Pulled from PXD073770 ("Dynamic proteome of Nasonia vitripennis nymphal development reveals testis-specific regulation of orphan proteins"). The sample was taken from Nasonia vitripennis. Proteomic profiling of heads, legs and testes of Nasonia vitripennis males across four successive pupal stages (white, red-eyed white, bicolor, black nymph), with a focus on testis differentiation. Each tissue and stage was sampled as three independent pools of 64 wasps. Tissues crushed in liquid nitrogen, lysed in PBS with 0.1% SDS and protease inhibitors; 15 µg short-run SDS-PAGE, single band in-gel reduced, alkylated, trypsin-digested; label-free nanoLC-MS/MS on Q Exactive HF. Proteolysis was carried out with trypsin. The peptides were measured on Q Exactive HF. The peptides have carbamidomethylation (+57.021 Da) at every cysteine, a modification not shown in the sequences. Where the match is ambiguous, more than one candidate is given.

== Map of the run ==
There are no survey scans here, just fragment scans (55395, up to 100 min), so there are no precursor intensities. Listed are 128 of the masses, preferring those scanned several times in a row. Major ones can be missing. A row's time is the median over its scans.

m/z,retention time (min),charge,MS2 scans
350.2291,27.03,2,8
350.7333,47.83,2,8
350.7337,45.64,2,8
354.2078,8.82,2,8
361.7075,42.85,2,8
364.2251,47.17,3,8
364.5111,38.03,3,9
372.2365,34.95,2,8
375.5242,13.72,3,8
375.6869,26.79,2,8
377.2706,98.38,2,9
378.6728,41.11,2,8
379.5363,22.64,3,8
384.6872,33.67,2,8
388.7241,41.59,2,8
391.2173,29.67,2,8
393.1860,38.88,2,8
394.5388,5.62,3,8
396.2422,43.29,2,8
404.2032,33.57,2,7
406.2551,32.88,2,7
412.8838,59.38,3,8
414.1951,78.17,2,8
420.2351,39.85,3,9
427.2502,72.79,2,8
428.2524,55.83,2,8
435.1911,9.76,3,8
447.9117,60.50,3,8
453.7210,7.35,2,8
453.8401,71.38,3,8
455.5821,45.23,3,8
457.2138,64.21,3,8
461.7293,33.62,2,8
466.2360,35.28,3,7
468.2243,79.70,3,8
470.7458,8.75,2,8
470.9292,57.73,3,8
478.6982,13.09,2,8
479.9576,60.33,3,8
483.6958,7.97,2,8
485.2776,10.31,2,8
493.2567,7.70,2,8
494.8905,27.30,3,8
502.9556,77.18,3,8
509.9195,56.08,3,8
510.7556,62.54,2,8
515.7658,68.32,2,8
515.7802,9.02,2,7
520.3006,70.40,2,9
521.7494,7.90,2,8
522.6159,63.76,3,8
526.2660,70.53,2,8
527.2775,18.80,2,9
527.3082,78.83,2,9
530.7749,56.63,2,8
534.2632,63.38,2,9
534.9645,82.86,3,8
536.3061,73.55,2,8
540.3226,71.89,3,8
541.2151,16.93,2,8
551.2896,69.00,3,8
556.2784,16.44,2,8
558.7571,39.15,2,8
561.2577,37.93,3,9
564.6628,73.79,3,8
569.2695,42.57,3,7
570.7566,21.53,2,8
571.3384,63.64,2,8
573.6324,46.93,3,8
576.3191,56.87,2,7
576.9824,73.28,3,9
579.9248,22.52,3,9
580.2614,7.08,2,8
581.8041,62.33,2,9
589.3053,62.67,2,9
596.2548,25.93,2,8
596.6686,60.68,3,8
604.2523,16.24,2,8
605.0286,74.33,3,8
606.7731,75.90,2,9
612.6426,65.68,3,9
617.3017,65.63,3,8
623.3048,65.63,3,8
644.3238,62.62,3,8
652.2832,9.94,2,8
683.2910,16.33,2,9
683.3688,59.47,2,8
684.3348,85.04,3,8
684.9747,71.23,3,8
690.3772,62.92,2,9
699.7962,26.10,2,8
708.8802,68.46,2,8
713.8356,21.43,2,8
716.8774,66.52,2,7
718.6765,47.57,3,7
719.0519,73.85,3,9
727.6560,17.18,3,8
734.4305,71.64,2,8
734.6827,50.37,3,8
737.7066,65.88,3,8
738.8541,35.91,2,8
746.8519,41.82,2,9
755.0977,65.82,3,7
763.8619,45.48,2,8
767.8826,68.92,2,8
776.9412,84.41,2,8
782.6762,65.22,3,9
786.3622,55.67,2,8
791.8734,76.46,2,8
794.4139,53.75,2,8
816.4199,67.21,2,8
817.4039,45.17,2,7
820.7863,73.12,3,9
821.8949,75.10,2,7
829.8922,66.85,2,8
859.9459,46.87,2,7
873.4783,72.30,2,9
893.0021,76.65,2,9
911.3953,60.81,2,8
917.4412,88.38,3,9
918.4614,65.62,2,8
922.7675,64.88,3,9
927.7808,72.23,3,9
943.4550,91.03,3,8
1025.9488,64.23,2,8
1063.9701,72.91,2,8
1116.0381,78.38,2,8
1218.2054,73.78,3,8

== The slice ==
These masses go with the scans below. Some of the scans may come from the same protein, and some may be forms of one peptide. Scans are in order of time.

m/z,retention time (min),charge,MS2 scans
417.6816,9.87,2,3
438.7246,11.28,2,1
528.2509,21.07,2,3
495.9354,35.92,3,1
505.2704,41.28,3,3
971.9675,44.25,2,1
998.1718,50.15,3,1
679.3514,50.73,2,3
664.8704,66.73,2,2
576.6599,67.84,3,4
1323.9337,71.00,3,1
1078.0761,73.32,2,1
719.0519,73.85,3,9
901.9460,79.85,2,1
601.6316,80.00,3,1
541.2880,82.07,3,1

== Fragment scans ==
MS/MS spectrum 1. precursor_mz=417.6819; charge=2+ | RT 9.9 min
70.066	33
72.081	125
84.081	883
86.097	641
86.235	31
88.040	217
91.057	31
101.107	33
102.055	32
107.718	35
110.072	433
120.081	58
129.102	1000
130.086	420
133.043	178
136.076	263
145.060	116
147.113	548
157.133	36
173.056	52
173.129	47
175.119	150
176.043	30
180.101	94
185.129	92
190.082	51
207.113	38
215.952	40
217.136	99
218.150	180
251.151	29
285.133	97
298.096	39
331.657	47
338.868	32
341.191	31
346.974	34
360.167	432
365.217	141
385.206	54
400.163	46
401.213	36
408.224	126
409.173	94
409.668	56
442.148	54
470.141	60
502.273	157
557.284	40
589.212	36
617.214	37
Potential peptides:
1) DGCHFAK: 99%
Protein: Fructose-bisphosphate aldolase (100118253, A0A7M6UVM6)
Fragment assignments: imm K-NH3 (84.081); a1 (88.040); imm K (101.107); imm H (110.072); imm F (120.081); y1-H2O (129.102); y1-NH3 (130.086); imm C(cam) (133.043); a2 (145.060); y1 (147.113); b2 (173.056); y2 (218.150); y5²⁺ (331.657); y6²⁺ (360.167); y3 (365.217); prec-NH3²⁺ (409.173); a4 (442.148); b4 (470.141); y4 (502.273); b5 (617.214)

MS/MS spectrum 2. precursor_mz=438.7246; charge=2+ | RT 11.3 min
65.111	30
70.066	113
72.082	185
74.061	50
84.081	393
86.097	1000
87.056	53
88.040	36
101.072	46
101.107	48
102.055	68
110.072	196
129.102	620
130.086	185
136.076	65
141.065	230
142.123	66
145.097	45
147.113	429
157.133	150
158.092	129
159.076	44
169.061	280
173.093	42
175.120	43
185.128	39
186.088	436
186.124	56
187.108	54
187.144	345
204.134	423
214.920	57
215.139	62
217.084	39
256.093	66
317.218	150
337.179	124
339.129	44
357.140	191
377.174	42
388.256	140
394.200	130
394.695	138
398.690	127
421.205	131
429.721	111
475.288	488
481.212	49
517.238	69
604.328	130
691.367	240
Potential peptides:
1) ANSESALGK: 99%
Protein: Fructose-bisphosphate aldolase (100118253, A0A7M6UVM6)
Fragment assignments: imm K-NH3 (84.081); imm L/I (86.097); imm N (87.056); imm K (101.107); imm E (102.055); y1-H2O (129.102); y1-NH3 (130.086); int. SA-H2O (141.065); y1 (147.113); int. AL-CO (157.133); a2 (158.092); int. SA (159.076); b2-NH3 (169.061); int. AL (185.128); b2 (186.088); y2-H2O (186.124); y2-NH3 (187.108); y2 (204.134); int. SE (217.084); b3-NH3 (256.093); y3 (317.218); y7-H2O²⁺ (337.179); y4 (388.256); y8-H2O²⁺ (394.200); y8-NH3²⁺ (394.695); prec-H2O²⁺ (429.721); y5 (475.288); y6 (604.328); y7 (691.367)

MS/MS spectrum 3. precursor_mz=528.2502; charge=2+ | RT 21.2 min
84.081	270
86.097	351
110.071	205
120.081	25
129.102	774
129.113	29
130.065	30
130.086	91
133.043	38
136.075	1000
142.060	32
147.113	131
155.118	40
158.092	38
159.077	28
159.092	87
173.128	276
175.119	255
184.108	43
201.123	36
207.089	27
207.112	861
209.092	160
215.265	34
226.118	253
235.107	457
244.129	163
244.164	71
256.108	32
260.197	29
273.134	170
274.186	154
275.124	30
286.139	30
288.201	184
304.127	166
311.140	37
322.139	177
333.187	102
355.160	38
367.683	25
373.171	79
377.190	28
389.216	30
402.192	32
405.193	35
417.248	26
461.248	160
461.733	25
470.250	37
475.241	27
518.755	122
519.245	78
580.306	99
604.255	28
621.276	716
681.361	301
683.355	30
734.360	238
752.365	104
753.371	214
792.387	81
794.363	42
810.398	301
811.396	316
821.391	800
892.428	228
Potential peptides:
1) YASICQSAR: 99%
Protein: Fructose-bisphosphate aldolase (100118253, A0A7M6UVM6)
Fragment assignments: imm L/I (86.097); imm R (129.113); imm C(cam) (133.043); imm Y (136.075); y1-NH3 (158.092); int. AS (159.077); int. SI-CO (173.128); y1 (175.119); int. SI (201.123); a2 (207.112); b2 (235.107); b3-H2O (304.127); y5²⁺ (311.140); b3 (322.139); y3 (333.187); y6²⁺ (367.683); y7-H2O²⁺ (402.192); y4 (461.248); prec-H2O²⁺ (519.245); y5-NH3 (604.255); y5 (621.276); y6 (734.360); y7 (821.391); y8 (892.428)

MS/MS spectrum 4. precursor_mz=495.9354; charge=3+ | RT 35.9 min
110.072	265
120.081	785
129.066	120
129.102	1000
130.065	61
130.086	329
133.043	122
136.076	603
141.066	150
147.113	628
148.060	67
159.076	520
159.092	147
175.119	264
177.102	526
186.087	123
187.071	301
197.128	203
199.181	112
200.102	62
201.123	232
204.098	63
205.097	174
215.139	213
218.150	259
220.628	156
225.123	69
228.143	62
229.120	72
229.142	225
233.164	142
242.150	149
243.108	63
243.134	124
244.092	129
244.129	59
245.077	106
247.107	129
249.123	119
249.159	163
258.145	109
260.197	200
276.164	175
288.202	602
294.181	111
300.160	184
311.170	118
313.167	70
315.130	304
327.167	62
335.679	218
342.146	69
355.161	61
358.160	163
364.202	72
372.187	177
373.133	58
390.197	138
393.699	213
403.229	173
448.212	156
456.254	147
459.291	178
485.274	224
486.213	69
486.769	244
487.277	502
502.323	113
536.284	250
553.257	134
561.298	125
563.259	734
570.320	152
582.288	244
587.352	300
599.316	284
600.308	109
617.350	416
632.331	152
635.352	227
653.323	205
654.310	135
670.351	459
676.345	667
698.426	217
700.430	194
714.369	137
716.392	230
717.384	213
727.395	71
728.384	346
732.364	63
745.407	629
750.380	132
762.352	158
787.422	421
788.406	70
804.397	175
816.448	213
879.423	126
Potential peptides:
1) KDQINAAQDELIK: 99%
Protein: Fructose-bisphosphate aldolase (100118253, A0A7M6UVM6)
Fragment assignments: y1-H2O (129.102); y1-NH3 (130.086); y1 (147.113); b2 (244.129); y2 (260.197); b5²⁺ (300.160); b6-NH3²⁺ (327.167); b6²⁺ (335.679); b3-NH3 (355.161); int. DEL (358.160); y6-H2O²⁺ (364.202); b3 (372.187); int. QDE (373.133); b4 (485.274); y4 (502.323); b5-NH3 (582.288); b5 (599.316); y5 (617.350); b6-NH3 (653.323); b6 (670.351); y6-H2O (727.395); y6-NH3 (728.384); y6 (745.407); y7 (816.448)
Likely interfering peptide: DAQICDLR, 2+, precursor 495.74. Ions: y1 (175.119); b2 (187.071); y2 (288.202); b3 (315.130); y3 (403.229); y4 (563.259); y5 (676.345); y6 (804.397)

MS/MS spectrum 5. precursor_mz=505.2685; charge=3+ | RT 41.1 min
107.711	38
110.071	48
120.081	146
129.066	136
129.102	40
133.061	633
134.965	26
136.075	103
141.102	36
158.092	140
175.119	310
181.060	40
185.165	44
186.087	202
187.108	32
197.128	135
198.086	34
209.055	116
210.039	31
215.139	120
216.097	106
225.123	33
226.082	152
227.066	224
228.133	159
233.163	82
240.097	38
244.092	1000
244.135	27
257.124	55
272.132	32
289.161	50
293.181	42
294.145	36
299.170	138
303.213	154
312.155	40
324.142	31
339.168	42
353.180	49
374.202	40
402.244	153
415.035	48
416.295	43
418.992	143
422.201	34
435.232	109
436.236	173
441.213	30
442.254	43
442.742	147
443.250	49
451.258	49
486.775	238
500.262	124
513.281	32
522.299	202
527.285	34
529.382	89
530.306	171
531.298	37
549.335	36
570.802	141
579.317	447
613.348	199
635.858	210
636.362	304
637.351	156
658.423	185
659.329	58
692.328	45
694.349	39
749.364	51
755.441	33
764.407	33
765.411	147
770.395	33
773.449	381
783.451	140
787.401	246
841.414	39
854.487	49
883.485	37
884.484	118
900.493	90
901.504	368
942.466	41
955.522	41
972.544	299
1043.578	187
Potential peptides:
1) DQINAAQDELIKR: 99%
Protein: Fructose-bisphosphate aldolase (100118253, A0A7M6UVM6)
Fragment assignments: y1-NH3 (158.092); y1 (175.119); int. NA (186.087); a2 (216.097); b2-H2O (226.082); b2-NH3 (227.066); int. IN (228.133); b2 (244.092); int. NAA (257.124); int. INA (299.170); y2 (303.213); b3-H2O (339.168); y3 (416.295); y7-H2O²⁺ (442.254); y7-NH3²⁺ (442.742); y7²⁺ (451.258); y8²⁺ (486.775); y9²⁺ (522.299); y4 (529.382); y10-NH3²⁺ (570.802); y10²⁺ (579.317); y11²⁺ (635.858); y11²⁺ isotope (636.362); y5 (658.423); y6-H2O (755.441); y6 (773.449); y7-NH3 (884.484); y7 (901.504); y8-NH3 (955.522); y8 (972.544); y9 (1043.578)
Likely interfering peptide: RPM(+15.99)VILGAEQLNR, 3+, precursor 504.95. Ions: y2 (289.161); y3 (402.244); b4 (500.262); y4 (530.306); b5 (613.348); b7 (783.451); y7 (787.401); b8 (854.487); y8 (900.493)

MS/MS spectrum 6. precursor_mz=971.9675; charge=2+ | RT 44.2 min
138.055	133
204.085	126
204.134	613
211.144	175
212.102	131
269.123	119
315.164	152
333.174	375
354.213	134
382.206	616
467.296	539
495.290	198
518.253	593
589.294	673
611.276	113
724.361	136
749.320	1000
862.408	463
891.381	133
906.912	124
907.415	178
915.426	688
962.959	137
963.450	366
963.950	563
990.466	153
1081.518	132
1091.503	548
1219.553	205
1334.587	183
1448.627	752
Potential peptides:
1) LPNGINDQTQLCAGQEGK: 99%
Protein: Peptidase S1 domain-containing protein (A0A7M7QIA4)
Fragment assignments: y2 (204.134); b2 (211.144); int. PN (212.102); int. PNG (269.123); y3-H2O (315.164); y3 (333.174); a4 (354.213); b4 (382.206); a5 (467.296); b5 (495.290); y5 (518.253); y6 (589.294); int. PNGIND (611.276); b7 (724.361); y7 (749.320); y8 (862.408); y17-NH3²⁺ (906.912); y17-NH3²⁺ isotope (907.415); y17²⁺ (915.426); prec-H2O²⁺ (962.959); prec-NH3²⁺ (963.450); prec-NH3²⁺ isotope (963.950); y9 (990.466); b10 (1081.518); y10 (1091.503); y11 (1219.553); y12 (1334.587); y13 (1448.627)

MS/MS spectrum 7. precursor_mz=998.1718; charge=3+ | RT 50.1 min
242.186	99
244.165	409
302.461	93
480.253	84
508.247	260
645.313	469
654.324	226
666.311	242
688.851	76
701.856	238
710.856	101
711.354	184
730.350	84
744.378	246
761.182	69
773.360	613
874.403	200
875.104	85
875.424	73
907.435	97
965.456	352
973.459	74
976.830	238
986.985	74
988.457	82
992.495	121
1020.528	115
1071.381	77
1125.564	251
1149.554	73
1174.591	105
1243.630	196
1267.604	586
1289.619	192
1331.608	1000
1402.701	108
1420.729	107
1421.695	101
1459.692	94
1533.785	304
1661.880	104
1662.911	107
Potential peptides:
1) ALADHHVYLEGTLLKPNM(+15.99)VTPGQSCPK: 99%
Protein: Fructose-bisphosphate aldolase (100118253, A0A7M6UVM6)
Fragment assignments: int. LK (242.186); y2 (244.165); a5 (480.253); b5 (508.247); b6 (645.313); b12²⁺ (654.324); y12²⁺ (666.311); b13-H2O²⁺ (701.856); b13²⁺ (710.856); y13²⁺ (730.350); b7 (744.378); y7 (773.360); y8 (874.403); b8 (907.435); y9 (973.459); prec-CH4SO³⁺ (976.830); y18²⁺ (986.985); prec-NH3³⁺ (992.495); b9 (1020.528); b10 (1149.554); y21²⁺ (1174.591); y12-CH4SO (1267.604); b12-H2O (1289.619); y12 (1331.608); b13-H2O (1402.701); b13 (1420.729); y13 (1459.692); b14 (1533.785); b15 (1661.880)

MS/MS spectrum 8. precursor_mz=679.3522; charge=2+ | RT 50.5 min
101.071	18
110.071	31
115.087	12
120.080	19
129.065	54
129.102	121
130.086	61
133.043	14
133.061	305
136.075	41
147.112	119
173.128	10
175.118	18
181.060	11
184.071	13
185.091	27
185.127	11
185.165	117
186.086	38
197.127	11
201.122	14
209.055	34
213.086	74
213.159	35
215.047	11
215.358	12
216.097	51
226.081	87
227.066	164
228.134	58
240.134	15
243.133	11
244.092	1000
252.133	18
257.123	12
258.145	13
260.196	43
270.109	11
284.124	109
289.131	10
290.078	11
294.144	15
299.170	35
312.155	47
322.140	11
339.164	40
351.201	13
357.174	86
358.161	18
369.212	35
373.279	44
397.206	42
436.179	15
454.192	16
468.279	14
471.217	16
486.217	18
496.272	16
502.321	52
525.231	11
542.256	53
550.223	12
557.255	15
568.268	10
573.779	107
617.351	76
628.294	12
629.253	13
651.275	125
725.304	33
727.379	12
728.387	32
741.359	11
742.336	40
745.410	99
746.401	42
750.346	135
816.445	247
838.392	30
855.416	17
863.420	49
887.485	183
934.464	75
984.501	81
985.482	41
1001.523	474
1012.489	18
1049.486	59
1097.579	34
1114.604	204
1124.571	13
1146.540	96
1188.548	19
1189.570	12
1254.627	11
Compared with scan 4, the neutral mass is about 128.09 Da lighter. Recurring here: that scan's y1, y2, y4, y5, y6 and y7. Shifted by that mass: scan 4's b3 to 244.092 (b2 here), b4 to 357.174 (b3 here), b5 to 471.217 (b4 here), b6 to 542.256 (b5 here).
Potential peptides:
1) DQINAAQDELIK: 99%
Protein: Fructose-bisphosphate aldolase (100118253, A0A7M6UVM6)
Fragment assignments: imm Q (101.071); y1-H2O (129.102); y1-NH3 (130.086); y1 (147.112); int. NA (186.086); a2 (216.097); b2-H2O (226.081); b2-NH3 (227.066); int. IN (228.134); int. EL (243.133); b2 (244.092); int. NAA (257.123); y2 (260.196); int. INA (299.170); b3-H2O (339.164); b3 (357.174); int. DEL (358.161); y3 (373.279); b4-NH3 (454.192); b4 (471.217); int. QDEL (486.217); y4 (502.321); b5-NH3 (525.231); b5 (542.256); y5 (617.351); y6-NH3 (728.387); b7 (741.359); y6 (745.410); y7 (816.445); y8 (887.485); y9-NH3 (984.501); y9 (1001.523); y10-NH3 (1097.579); y10 (1114.604)

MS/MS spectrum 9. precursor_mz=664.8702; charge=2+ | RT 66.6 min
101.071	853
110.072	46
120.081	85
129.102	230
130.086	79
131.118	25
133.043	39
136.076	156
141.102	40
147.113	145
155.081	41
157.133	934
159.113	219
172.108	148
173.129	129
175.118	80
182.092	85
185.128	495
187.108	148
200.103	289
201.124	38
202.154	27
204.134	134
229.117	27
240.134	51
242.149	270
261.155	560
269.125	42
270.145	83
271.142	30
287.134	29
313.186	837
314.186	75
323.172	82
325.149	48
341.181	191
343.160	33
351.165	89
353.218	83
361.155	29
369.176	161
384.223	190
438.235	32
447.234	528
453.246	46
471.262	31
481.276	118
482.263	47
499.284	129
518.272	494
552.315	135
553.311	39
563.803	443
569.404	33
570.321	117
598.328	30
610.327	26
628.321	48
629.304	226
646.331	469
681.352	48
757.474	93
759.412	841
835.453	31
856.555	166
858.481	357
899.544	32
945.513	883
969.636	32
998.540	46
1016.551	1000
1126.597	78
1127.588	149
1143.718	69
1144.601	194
Potential peptides:
1) ALQASVLQAWGGK: 99%
Protein: Fructose-bisphosphate aldolase (100118253, A0A7M6UVM6)
Fragment assignments: imm Q (101.071); y1-H2O (129.102); y1-NH3 (130.086); y1 (147.113); a2 (157.133); int. QA-CO (172.108); b2 (185.128); y2-NH3 (187.108); int. QA (200.103); y2 (204.134); int. LQ (242.149); y3 (261.155); int. QAS-H2O (269.125); int. QAS (287.134); b3 (313.186); b4 (384.223); y4 (447.234); b5-H2O (453.246); y5 (518.272); b6-H2O (552.315); y11-H2O²⁺ (563.803); b6 (570.321); y6-NH3 (629.304); y6 (646.331); y7 (759.412); y8 (858.481); y9 (945.513); y10-H2O (998.540); y10 (1016.551); y11-H2O (1126.597); y11-NH3 (1127.588); y11 (1144.601)

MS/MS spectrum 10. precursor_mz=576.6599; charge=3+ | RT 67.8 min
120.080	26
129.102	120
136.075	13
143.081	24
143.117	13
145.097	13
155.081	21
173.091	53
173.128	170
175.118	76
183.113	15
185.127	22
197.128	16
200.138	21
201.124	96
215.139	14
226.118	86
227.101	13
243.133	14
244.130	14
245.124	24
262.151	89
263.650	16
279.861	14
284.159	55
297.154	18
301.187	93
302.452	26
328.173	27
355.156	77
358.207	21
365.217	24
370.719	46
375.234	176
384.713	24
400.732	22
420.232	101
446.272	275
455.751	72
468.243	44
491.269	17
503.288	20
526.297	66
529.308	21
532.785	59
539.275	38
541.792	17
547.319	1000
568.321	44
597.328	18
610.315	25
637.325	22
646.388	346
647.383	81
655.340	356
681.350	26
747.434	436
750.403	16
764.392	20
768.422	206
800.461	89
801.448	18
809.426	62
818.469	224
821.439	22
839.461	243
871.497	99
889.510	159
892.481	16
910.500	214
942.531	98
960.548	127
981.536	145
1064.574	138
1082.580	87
Potential peptides:
1) KATPQEIAAATVTALSR: 99%
Protein: Fructose-bisphosphate aldolase (100118253, A0A7M6UVM6)
Fragment assignments: int. AA (143.081); int. AT-CO (145.097); int. AT-H2O (155.081); int. AT (173.091); int. TV-CO (173.128); y1 (175.118); b2-NH3 (183.113); int. IA (185.127); b2 (200.138); int. TV (201.124); int. EI-CO (215.139); int. PQ (226.118); int. EI (243.133); int. AAT (244.130); y2-NH3 (245.124); y2 (262.151); b5²⁺ (263.650); b3-NH3 (284.159); b3 (301.187); b6²⁺ (328.173); y3-NH3 (358.207); y7-H2O²⁺ (365.217); y3 (375.234); b7²⁺ (384.713); y8-H2O²⁺ (400.732); b8²⁺ (420.232); y4 (446.272); b9²⁺ (455.751); int. PQEI (468.243); b10²⁺ (491.269); b5 (526.297); y5-H2O (529.308); b11-H2O²⁺ (532.785); b11²⁺ (541.792); y5 (547.319); int. PQEIAA (610.315); b6-H2O (637.325); y6 (646.388); b6 (655.340); y7 (747.434); b7-H2O (750.403); b7 (768.422); y8-H2O (800.461); y8-NH3 (801.448); y8 (818.469); b8-H2O (821.439); b8 (839.461); y9-H2O (871.497); y9 (889.510); b9-H2O (892.481); b9 (910.500); y10-H2O (942.531); y10 (960.548); b10 (981.536); b11-H2O (1064.574); b11 (1082.580)

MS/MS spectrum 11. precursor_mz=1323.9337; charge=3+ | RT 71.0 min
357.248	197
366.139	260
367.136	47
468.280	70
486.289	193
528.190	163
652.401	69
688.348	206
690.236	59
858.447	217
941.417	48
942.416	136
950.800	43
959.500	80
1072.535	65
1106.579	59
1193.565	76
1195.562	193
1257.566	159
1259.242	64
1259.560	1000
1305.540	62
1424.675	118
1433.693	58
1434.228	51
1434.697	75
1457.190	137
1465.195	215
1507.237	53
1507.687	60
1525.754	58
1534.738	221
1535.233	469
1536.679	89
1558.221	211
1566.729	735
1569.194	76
Potential peptides: unidentified

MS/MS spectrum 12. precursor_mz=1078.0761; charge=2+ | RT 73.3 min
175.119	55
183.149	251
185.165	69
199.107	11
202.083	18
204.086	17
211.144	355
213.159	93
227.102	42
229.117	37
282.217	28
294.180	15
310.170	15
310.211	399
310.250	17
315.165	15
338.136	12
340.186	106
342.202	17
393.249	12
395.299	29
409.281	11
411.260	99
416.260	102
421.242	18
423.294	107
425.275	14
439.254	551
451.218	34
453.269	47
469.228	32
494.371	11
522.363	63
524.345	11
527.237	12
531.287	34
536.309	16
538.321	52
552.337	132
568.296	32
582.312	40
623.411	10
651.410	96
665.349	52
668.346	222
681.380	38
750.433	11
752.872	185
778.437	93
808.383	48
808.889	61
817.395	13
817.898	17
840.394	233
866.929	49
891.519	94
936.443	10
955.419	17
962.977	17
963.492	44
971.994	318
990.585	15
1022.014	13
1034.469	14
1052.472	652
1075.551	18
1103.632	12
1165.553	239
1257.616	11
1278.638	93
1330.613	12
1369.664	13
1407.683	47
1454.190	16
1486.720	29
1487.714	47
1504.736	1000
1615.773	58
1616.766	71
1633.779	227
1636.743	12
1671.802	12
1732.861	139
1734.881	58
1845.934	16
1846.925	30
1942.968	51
Potential peptides:
1) IVPIVEPEILPDGDHDLQR: 99%
Protein: Fructose-bisphosphate aldolase (100118253, A0A7M6UVM6)
Fragment assignments: y1 (175.119); int. PI-CO (183.149); a2 (185.165); int. EP-CO (199.107); int. PI (211.144); b2 (213.159); int. EP (227.102); int. VE (229.117); a3 (282.217); b3 (310.211); int. PEI (340.186); int. IVE (342.202); a4 (395.299); int. VPIV (409.281); y3 (416.260); b4 (423.294); int. PIVE (439.254); int. PEIL (453.269); int. EPEI (469.228); a5 (494.371); b5 (522.363); y4 (531.287); int. PIVEP (536.309); a6 (623.411); b6 (651.410); int. PIVEPE (665.349); y5 (668.346); y13²⁺ (752.872); y14-H2O²⁺ (808.383); y14-H2O²⁺ isotope (808.889); y14²⁺ (817.395); y14²⁺ isotope (817.898); y7 (840.394); y15²⁺ (866.929); y8 (955.419); y17²⁺ (971.994); b9 (990.585); y9-H2O (1034.469); y9 (1052.472); y10 (1165.553); y11 (1278.638); y12 (1407.683); y13-H2O (1486.720); y13-NH3 (1487.714); y13 (1504.736); y14-H2O (1615.773); y14-H2O isotope (1616.766); y14 (1633.779); y15 (1732.861); y16 (1845.934); y16 isotope (1846.925); y17 (1942.968)

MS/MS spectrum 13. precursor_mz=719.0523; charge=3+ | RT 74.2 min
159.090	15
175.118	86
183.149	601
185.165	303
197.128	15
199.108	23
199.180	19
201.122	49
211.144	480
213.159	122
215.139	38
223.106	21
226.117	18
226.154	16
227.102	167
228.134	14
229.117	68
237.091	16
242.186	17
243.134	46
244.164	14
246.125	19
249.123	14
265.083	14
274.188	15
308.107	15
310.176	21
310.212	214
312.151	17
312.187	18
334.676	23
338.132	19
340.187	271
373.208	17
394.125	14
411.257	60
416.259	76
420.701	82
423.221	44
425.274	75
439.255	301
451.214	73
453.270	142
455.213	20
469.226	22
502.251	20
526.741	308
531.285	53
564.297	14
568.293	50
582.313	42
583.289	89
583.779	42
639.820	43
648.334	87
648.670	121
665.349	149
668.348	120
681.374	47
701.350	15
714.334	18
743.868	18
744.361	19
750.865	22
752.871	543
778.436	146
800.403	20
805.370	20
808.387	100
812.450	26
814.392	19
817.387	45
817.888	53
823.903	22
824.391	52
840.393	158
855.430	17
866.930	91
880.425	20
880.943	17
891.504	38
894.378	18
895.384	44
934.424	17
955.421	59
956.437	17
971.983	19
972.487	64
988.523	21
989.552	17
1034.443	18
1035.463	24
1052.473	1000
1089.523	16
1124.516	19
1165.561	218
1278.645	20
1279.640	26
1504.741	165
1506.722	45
Same neutral mass as scan 12, in a different charge state. The peaks in common include that scan's y9, y10, y11, y13, y13²⁺, y14²⁺, y15²⁺ and y17²⁺.
Potential peptides:
1) IVPIVEPEILPDGDHDLQR: 99%
Protein: Fructose-bisphosphate aldolase (100118253, A0A7M6UVM6)
Fragment assignments: y1 (175.118); int. PI-CO (183.149); a2 (185.165); int. VP (197.128); int. EP-CO (199.108); int. VE-CO (201.122); int. PI (211.144); b2 (213.159); int. EI-CO (215.139); int. EP (227.102); int. VE (229.117); int. EI (243.134); b3 (310.212); y5²⁺ (334.676); int. PEI (340.187); y3 (416.259); y7²⁺ (420.701); int. PIVE (439.255); int. PEIL (453.270); int. VEPE (455.213); int. EPEI (469.226); y9²⁺ (526.741); y4 (531.285); y10²⁺ (583.289); y11²⁺ (639.820); y17³⁺ (648.334); y17³⁺ isotope (648.670); int. PIVEPE (665.349); y5 (668.348); y13-H2O²⁺ (743.868); y13-NH3²⁺ (744.361); y13²⁺ (752.871); y14-H2O²⁺ (808.387); y14²⁺ (817.387); y14²⁺ isotope (817.888); y7 (840.393); y15²⁺ (866.930); y8 (955.421); y17²⁺ (971.983); y9-NH3 (1035.463); y9 (1052.473); y10 (1165.561); y11 (1278.645); y11 isotope (1279.640); y13 (1504.741)

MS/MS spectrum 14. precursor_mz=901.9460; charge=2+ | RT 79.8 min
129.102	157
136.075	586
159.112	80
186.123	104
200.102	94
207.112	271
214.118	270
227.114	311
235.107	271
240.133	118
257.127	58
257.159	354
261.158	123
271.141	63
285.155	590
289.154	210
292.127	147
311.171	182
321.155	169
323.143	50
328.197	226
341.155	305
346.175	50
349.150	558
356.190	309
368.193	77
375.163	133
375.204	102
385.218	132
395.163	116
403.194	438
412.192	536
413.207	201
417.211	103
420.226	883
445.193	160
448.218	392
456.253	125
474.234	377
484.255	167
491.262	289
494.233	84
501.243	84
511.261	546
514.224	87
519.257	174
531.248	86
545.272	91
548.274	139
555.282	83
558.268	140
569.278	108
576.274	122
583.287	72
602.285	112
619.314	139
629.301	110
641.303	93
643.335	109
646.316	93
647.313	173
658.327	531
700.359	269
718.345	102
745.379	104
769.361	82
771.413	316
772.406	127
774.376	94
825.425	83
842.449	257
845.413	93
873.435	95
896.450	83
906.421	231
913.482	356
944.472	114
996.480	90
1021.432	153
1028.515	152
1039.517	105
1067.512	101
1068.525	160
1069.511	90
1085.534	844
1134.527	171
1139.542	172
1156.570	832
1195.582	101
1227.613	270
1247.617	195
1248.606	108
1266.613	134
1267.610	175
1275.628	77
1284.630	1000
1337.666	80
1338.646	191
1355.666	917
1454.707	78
Potential peptides:
1) YAGGVAGAAGDAALFVANHA: 99%
Protein: Fructose-bisphosphate aldolase (100118253, A0A7M6UVM6)
Fragment assignments: imm Y (136.075); int. AGA (200.102); a2 (207.112); int. GGV (214.118); y2 (227.114); b2 (235.107); int. LF (261.158); int. AGAA (271.141); int. VAN (285.155); b3 (292.127); a4 (321.155); y3-H2O (323.143); y3 (341.155); b4 (349.150); y4-NH3 (395.163); y4 (412.192); a5 (420.226); b5 (448.218); a6 (491.262); y5-NH3 (494.233); b6-H2O (501.243); y5 (511.261); b6 (519.257); b7-H2O (558.268); b7 (576.274); a8 (619.314); b8-H2O (629.301); y6-NH3 (641.303); b8 (647.313); y6 (658.327); b9 (718.345); y7 (771.413); y8-NH3 (825.425); y8 (842.449); y9 (913.482); y10 (1028.515); y11 (1085.534); y12-NH3 (1139.542); y12 (1156.570); y13 (1227.613); y14-H2O (1266.613); y14-NH3 (1267.610); y14 (1284.630); y15-H2O (1337.666); y15-NH3 (1338.646); y15 (1355.666)

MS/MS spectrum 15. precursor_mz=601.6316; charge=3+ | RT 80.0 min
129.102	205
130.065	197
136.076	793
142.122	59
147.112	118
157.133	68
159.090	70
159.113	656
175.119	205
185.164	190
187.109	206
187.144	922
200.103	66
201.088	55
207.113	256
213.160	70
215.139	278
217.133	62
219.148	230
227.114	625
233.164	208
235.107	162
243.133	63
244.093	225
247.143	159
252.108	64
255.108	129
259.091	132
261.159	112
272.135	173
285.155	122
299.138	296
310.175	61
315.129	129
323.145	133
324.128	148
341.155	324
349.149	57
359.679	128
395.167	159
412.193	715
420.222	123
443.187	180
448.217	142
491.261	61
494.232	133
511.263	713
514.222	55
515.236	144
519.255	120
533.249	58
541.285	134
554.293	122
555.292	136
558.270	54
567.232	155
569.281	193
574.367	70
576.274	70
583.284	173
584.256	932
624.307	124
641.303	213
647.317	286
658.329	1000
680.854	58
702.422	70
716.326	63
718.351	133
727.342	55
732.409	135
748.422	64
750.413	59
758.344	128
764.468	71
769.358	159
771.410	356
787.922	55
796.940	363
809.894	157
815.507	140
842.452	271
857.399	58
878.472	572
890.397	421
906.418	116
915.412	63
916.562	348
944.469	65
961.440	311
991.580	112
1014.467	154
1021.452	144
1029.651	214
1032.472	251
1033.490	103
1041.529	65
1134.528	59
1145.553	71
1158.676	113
The same neutral mass as scan 14, at another charge and at about the same time. Shared peaks include that scan's b9, y2, y3, y4, y5, y6, y7 and y8.
Potential peptides:
1) YAGGVAGAAGDAALFVANHA: 99%
Protein: Fructose-bisphosphate aldolase (100118253, A0A7M6UVM6)
Fragment assignments: imm Y (136.076); int. AGA (200.103); a2 (207.113); y2 (227.114); b2 (235.107); int. AGD (244.093); int. VAN (285.155); int. AAGD (315.129); y3-H2O (323.145); y3-NH3 (324.128); y3 (341.155); b4 (349.149); y4-NH3 (395.167); y4 (412.193); a5 (420.222); b5 (448.217); a6 (491.261); y5-NH3 (494.232); y5 (511.263); b6 (519.255); b7-H2O (558.270); b7 (576.274); y6-NH3 (641.303); b8 (647.317); y6 (658.329); b9 (718.351); y7 (771.410); y8 (842.452); b11 (890.397); b12 (961.440); b13-H2O (1014.467); b13 (1032.472); b14 (1145.553)

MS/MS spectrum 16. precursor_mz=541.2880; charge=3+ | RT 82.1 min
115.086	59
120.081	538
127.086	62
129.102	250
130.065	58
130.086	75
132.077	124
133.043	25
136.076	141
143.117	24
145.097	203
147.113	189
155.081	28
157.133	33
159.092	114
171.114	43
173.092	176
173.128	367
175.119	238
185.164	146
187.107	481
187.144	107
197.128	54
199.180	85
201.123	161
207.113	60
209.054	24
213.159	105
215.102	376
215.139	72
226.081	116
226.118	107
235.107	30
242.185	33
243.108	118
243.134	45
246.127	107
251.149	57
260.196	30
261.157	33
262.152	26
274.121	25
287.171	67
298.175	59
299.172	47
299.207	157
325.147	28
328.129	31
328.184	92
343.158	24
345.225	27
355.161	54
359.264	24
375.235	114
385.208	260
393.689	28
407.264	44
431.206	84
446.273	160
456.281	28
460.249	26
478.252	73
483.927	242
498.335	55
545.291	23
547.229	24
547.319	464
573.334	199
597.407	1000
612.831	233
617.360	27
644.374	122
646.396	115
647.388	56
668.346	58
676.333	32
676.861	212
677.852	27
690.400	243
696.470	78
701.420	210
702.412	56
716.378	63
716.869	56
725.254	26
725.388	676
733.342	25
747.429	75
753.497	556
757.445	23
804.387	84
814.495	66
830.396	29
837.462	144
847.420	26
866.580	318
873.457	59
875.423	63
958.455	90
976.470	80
Against scan 10, this peptide measures about 106.12 Da lighter. Shared peaks include that scan's y1, y2, y3, y4, y5 and y7. Moved by the same mass: scan 10's b8 to 733.342 (b7 here), b9 to 804.387 (b8 here), b10 to 875.423 (b9 here), b11 to 976.470 (b10 here).
Potential peptides:
1) ATPQEIAAATVTALSR with a sodium ion in place of a proton (+21.982 Da) (unlocalised): 90%
Protein: Fructose-bisphosphate aldolase (100118253, A0A7M6UVM6)
Fragment assignments: a2 (145.097); b2-H2O (155.081); b2 (173.092); y1 (175.119); y2 (262.152); y3 (375.235); y4 (446.273); y14³⁺ (483.927); y5 (547.319); y12²⁺ (612.831); y13-NH3²⁺ (668.346); y13²⁺ (676.861); y14-H2O²⁺ (716.378); y14-NH3²⁺ (716.869); y14²⁺ (725.388); b7 (733.342); y7 (747.429); b8 (804.387); b9 (875.423); b10-H2O (958.455); b10 (976.470)

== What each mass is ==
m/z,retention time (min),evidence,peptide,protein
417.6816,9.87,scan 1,DGCHFAK,Fructose-bisphosphate aldolase (A0A7M6UVM6)
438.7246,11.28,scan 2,ANSESALGK,Fructose-bisphosphate aldolase (A0A7M6UVM6)
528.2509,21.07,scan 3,YASICQSAR,Fructose-bisphosphate aldolase (A0A7M6UVM6)
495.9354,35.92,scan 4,KDQINAAQDELIK,Fructose-bisphosphate aldolase (A0A7M6UVM6)
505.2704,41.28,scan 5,DQINAAQDELIKR,Fructose-bisphosphate aldolase (A0A7M6UVM6)
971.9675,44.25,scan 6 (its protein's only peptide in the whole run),LPNGINDQTQLCAGQEGK,Peptidase S1 domain-containing protein (A0A7M7QIA4) (rests on one peptide)
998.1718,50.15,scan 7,ALADHHVYLEGTLLKPNM(+15.99)VTPGQSCPK,Fructose-bisphosphate aldolase (A0A7M6UVM6)
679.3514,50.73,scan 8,DQINAAQDELIK,Fructose-bisphosphate aldolase (A0A7M6UVM6)
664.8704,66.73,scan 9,ALQASVLQAWGGK,Fructose-bisphosphate aldolase (A0A7M6UVM6)
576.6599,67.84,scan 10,KATPQEIAAATVTALSR,Fructose-bisphosphate aldolase (A0A7M6UVM6)
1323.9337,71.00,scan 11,unlabelled,-
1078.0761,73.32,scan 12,IVPIVEPEILPDGDHDLQR,Fructose-bisphosphate aldolase (A0A7M6UVM6)
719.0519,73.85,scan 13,IVPIVEPEILPDGDHDLQR,Fructose-bisphosphate aldolase (A0A7M6UVM6)
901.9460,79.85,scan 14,YAGGVAGAAGDAALFVANHA,Fructose-bisphosphate aldolase (A0A7M6UVM6)
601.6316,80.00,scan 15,YAGGVAGAAGDAALFVANHA,Fructose-bisphosphate aldolase (A0A7M6UVM6)
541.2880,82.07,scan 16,ATPQEIAAATVTALSR with a sodium ion in place of a proton (+21.982 Da); the site is not settled,Fructose-bisphosphate aldolase (A0A7M6UVM6)

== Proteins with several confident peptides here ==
- Scans 1, 2, 3, 4, 5, 7, 8, 9, 10, 12, 13, 14, 15 and 16: 12 peptides of Fructose-bisphosphate aldolase (100118253, A0A7M6UVM6). These scans cover residues 143-149, 176-203, 218-261, 307-333 and 336-364 of its 365 residues.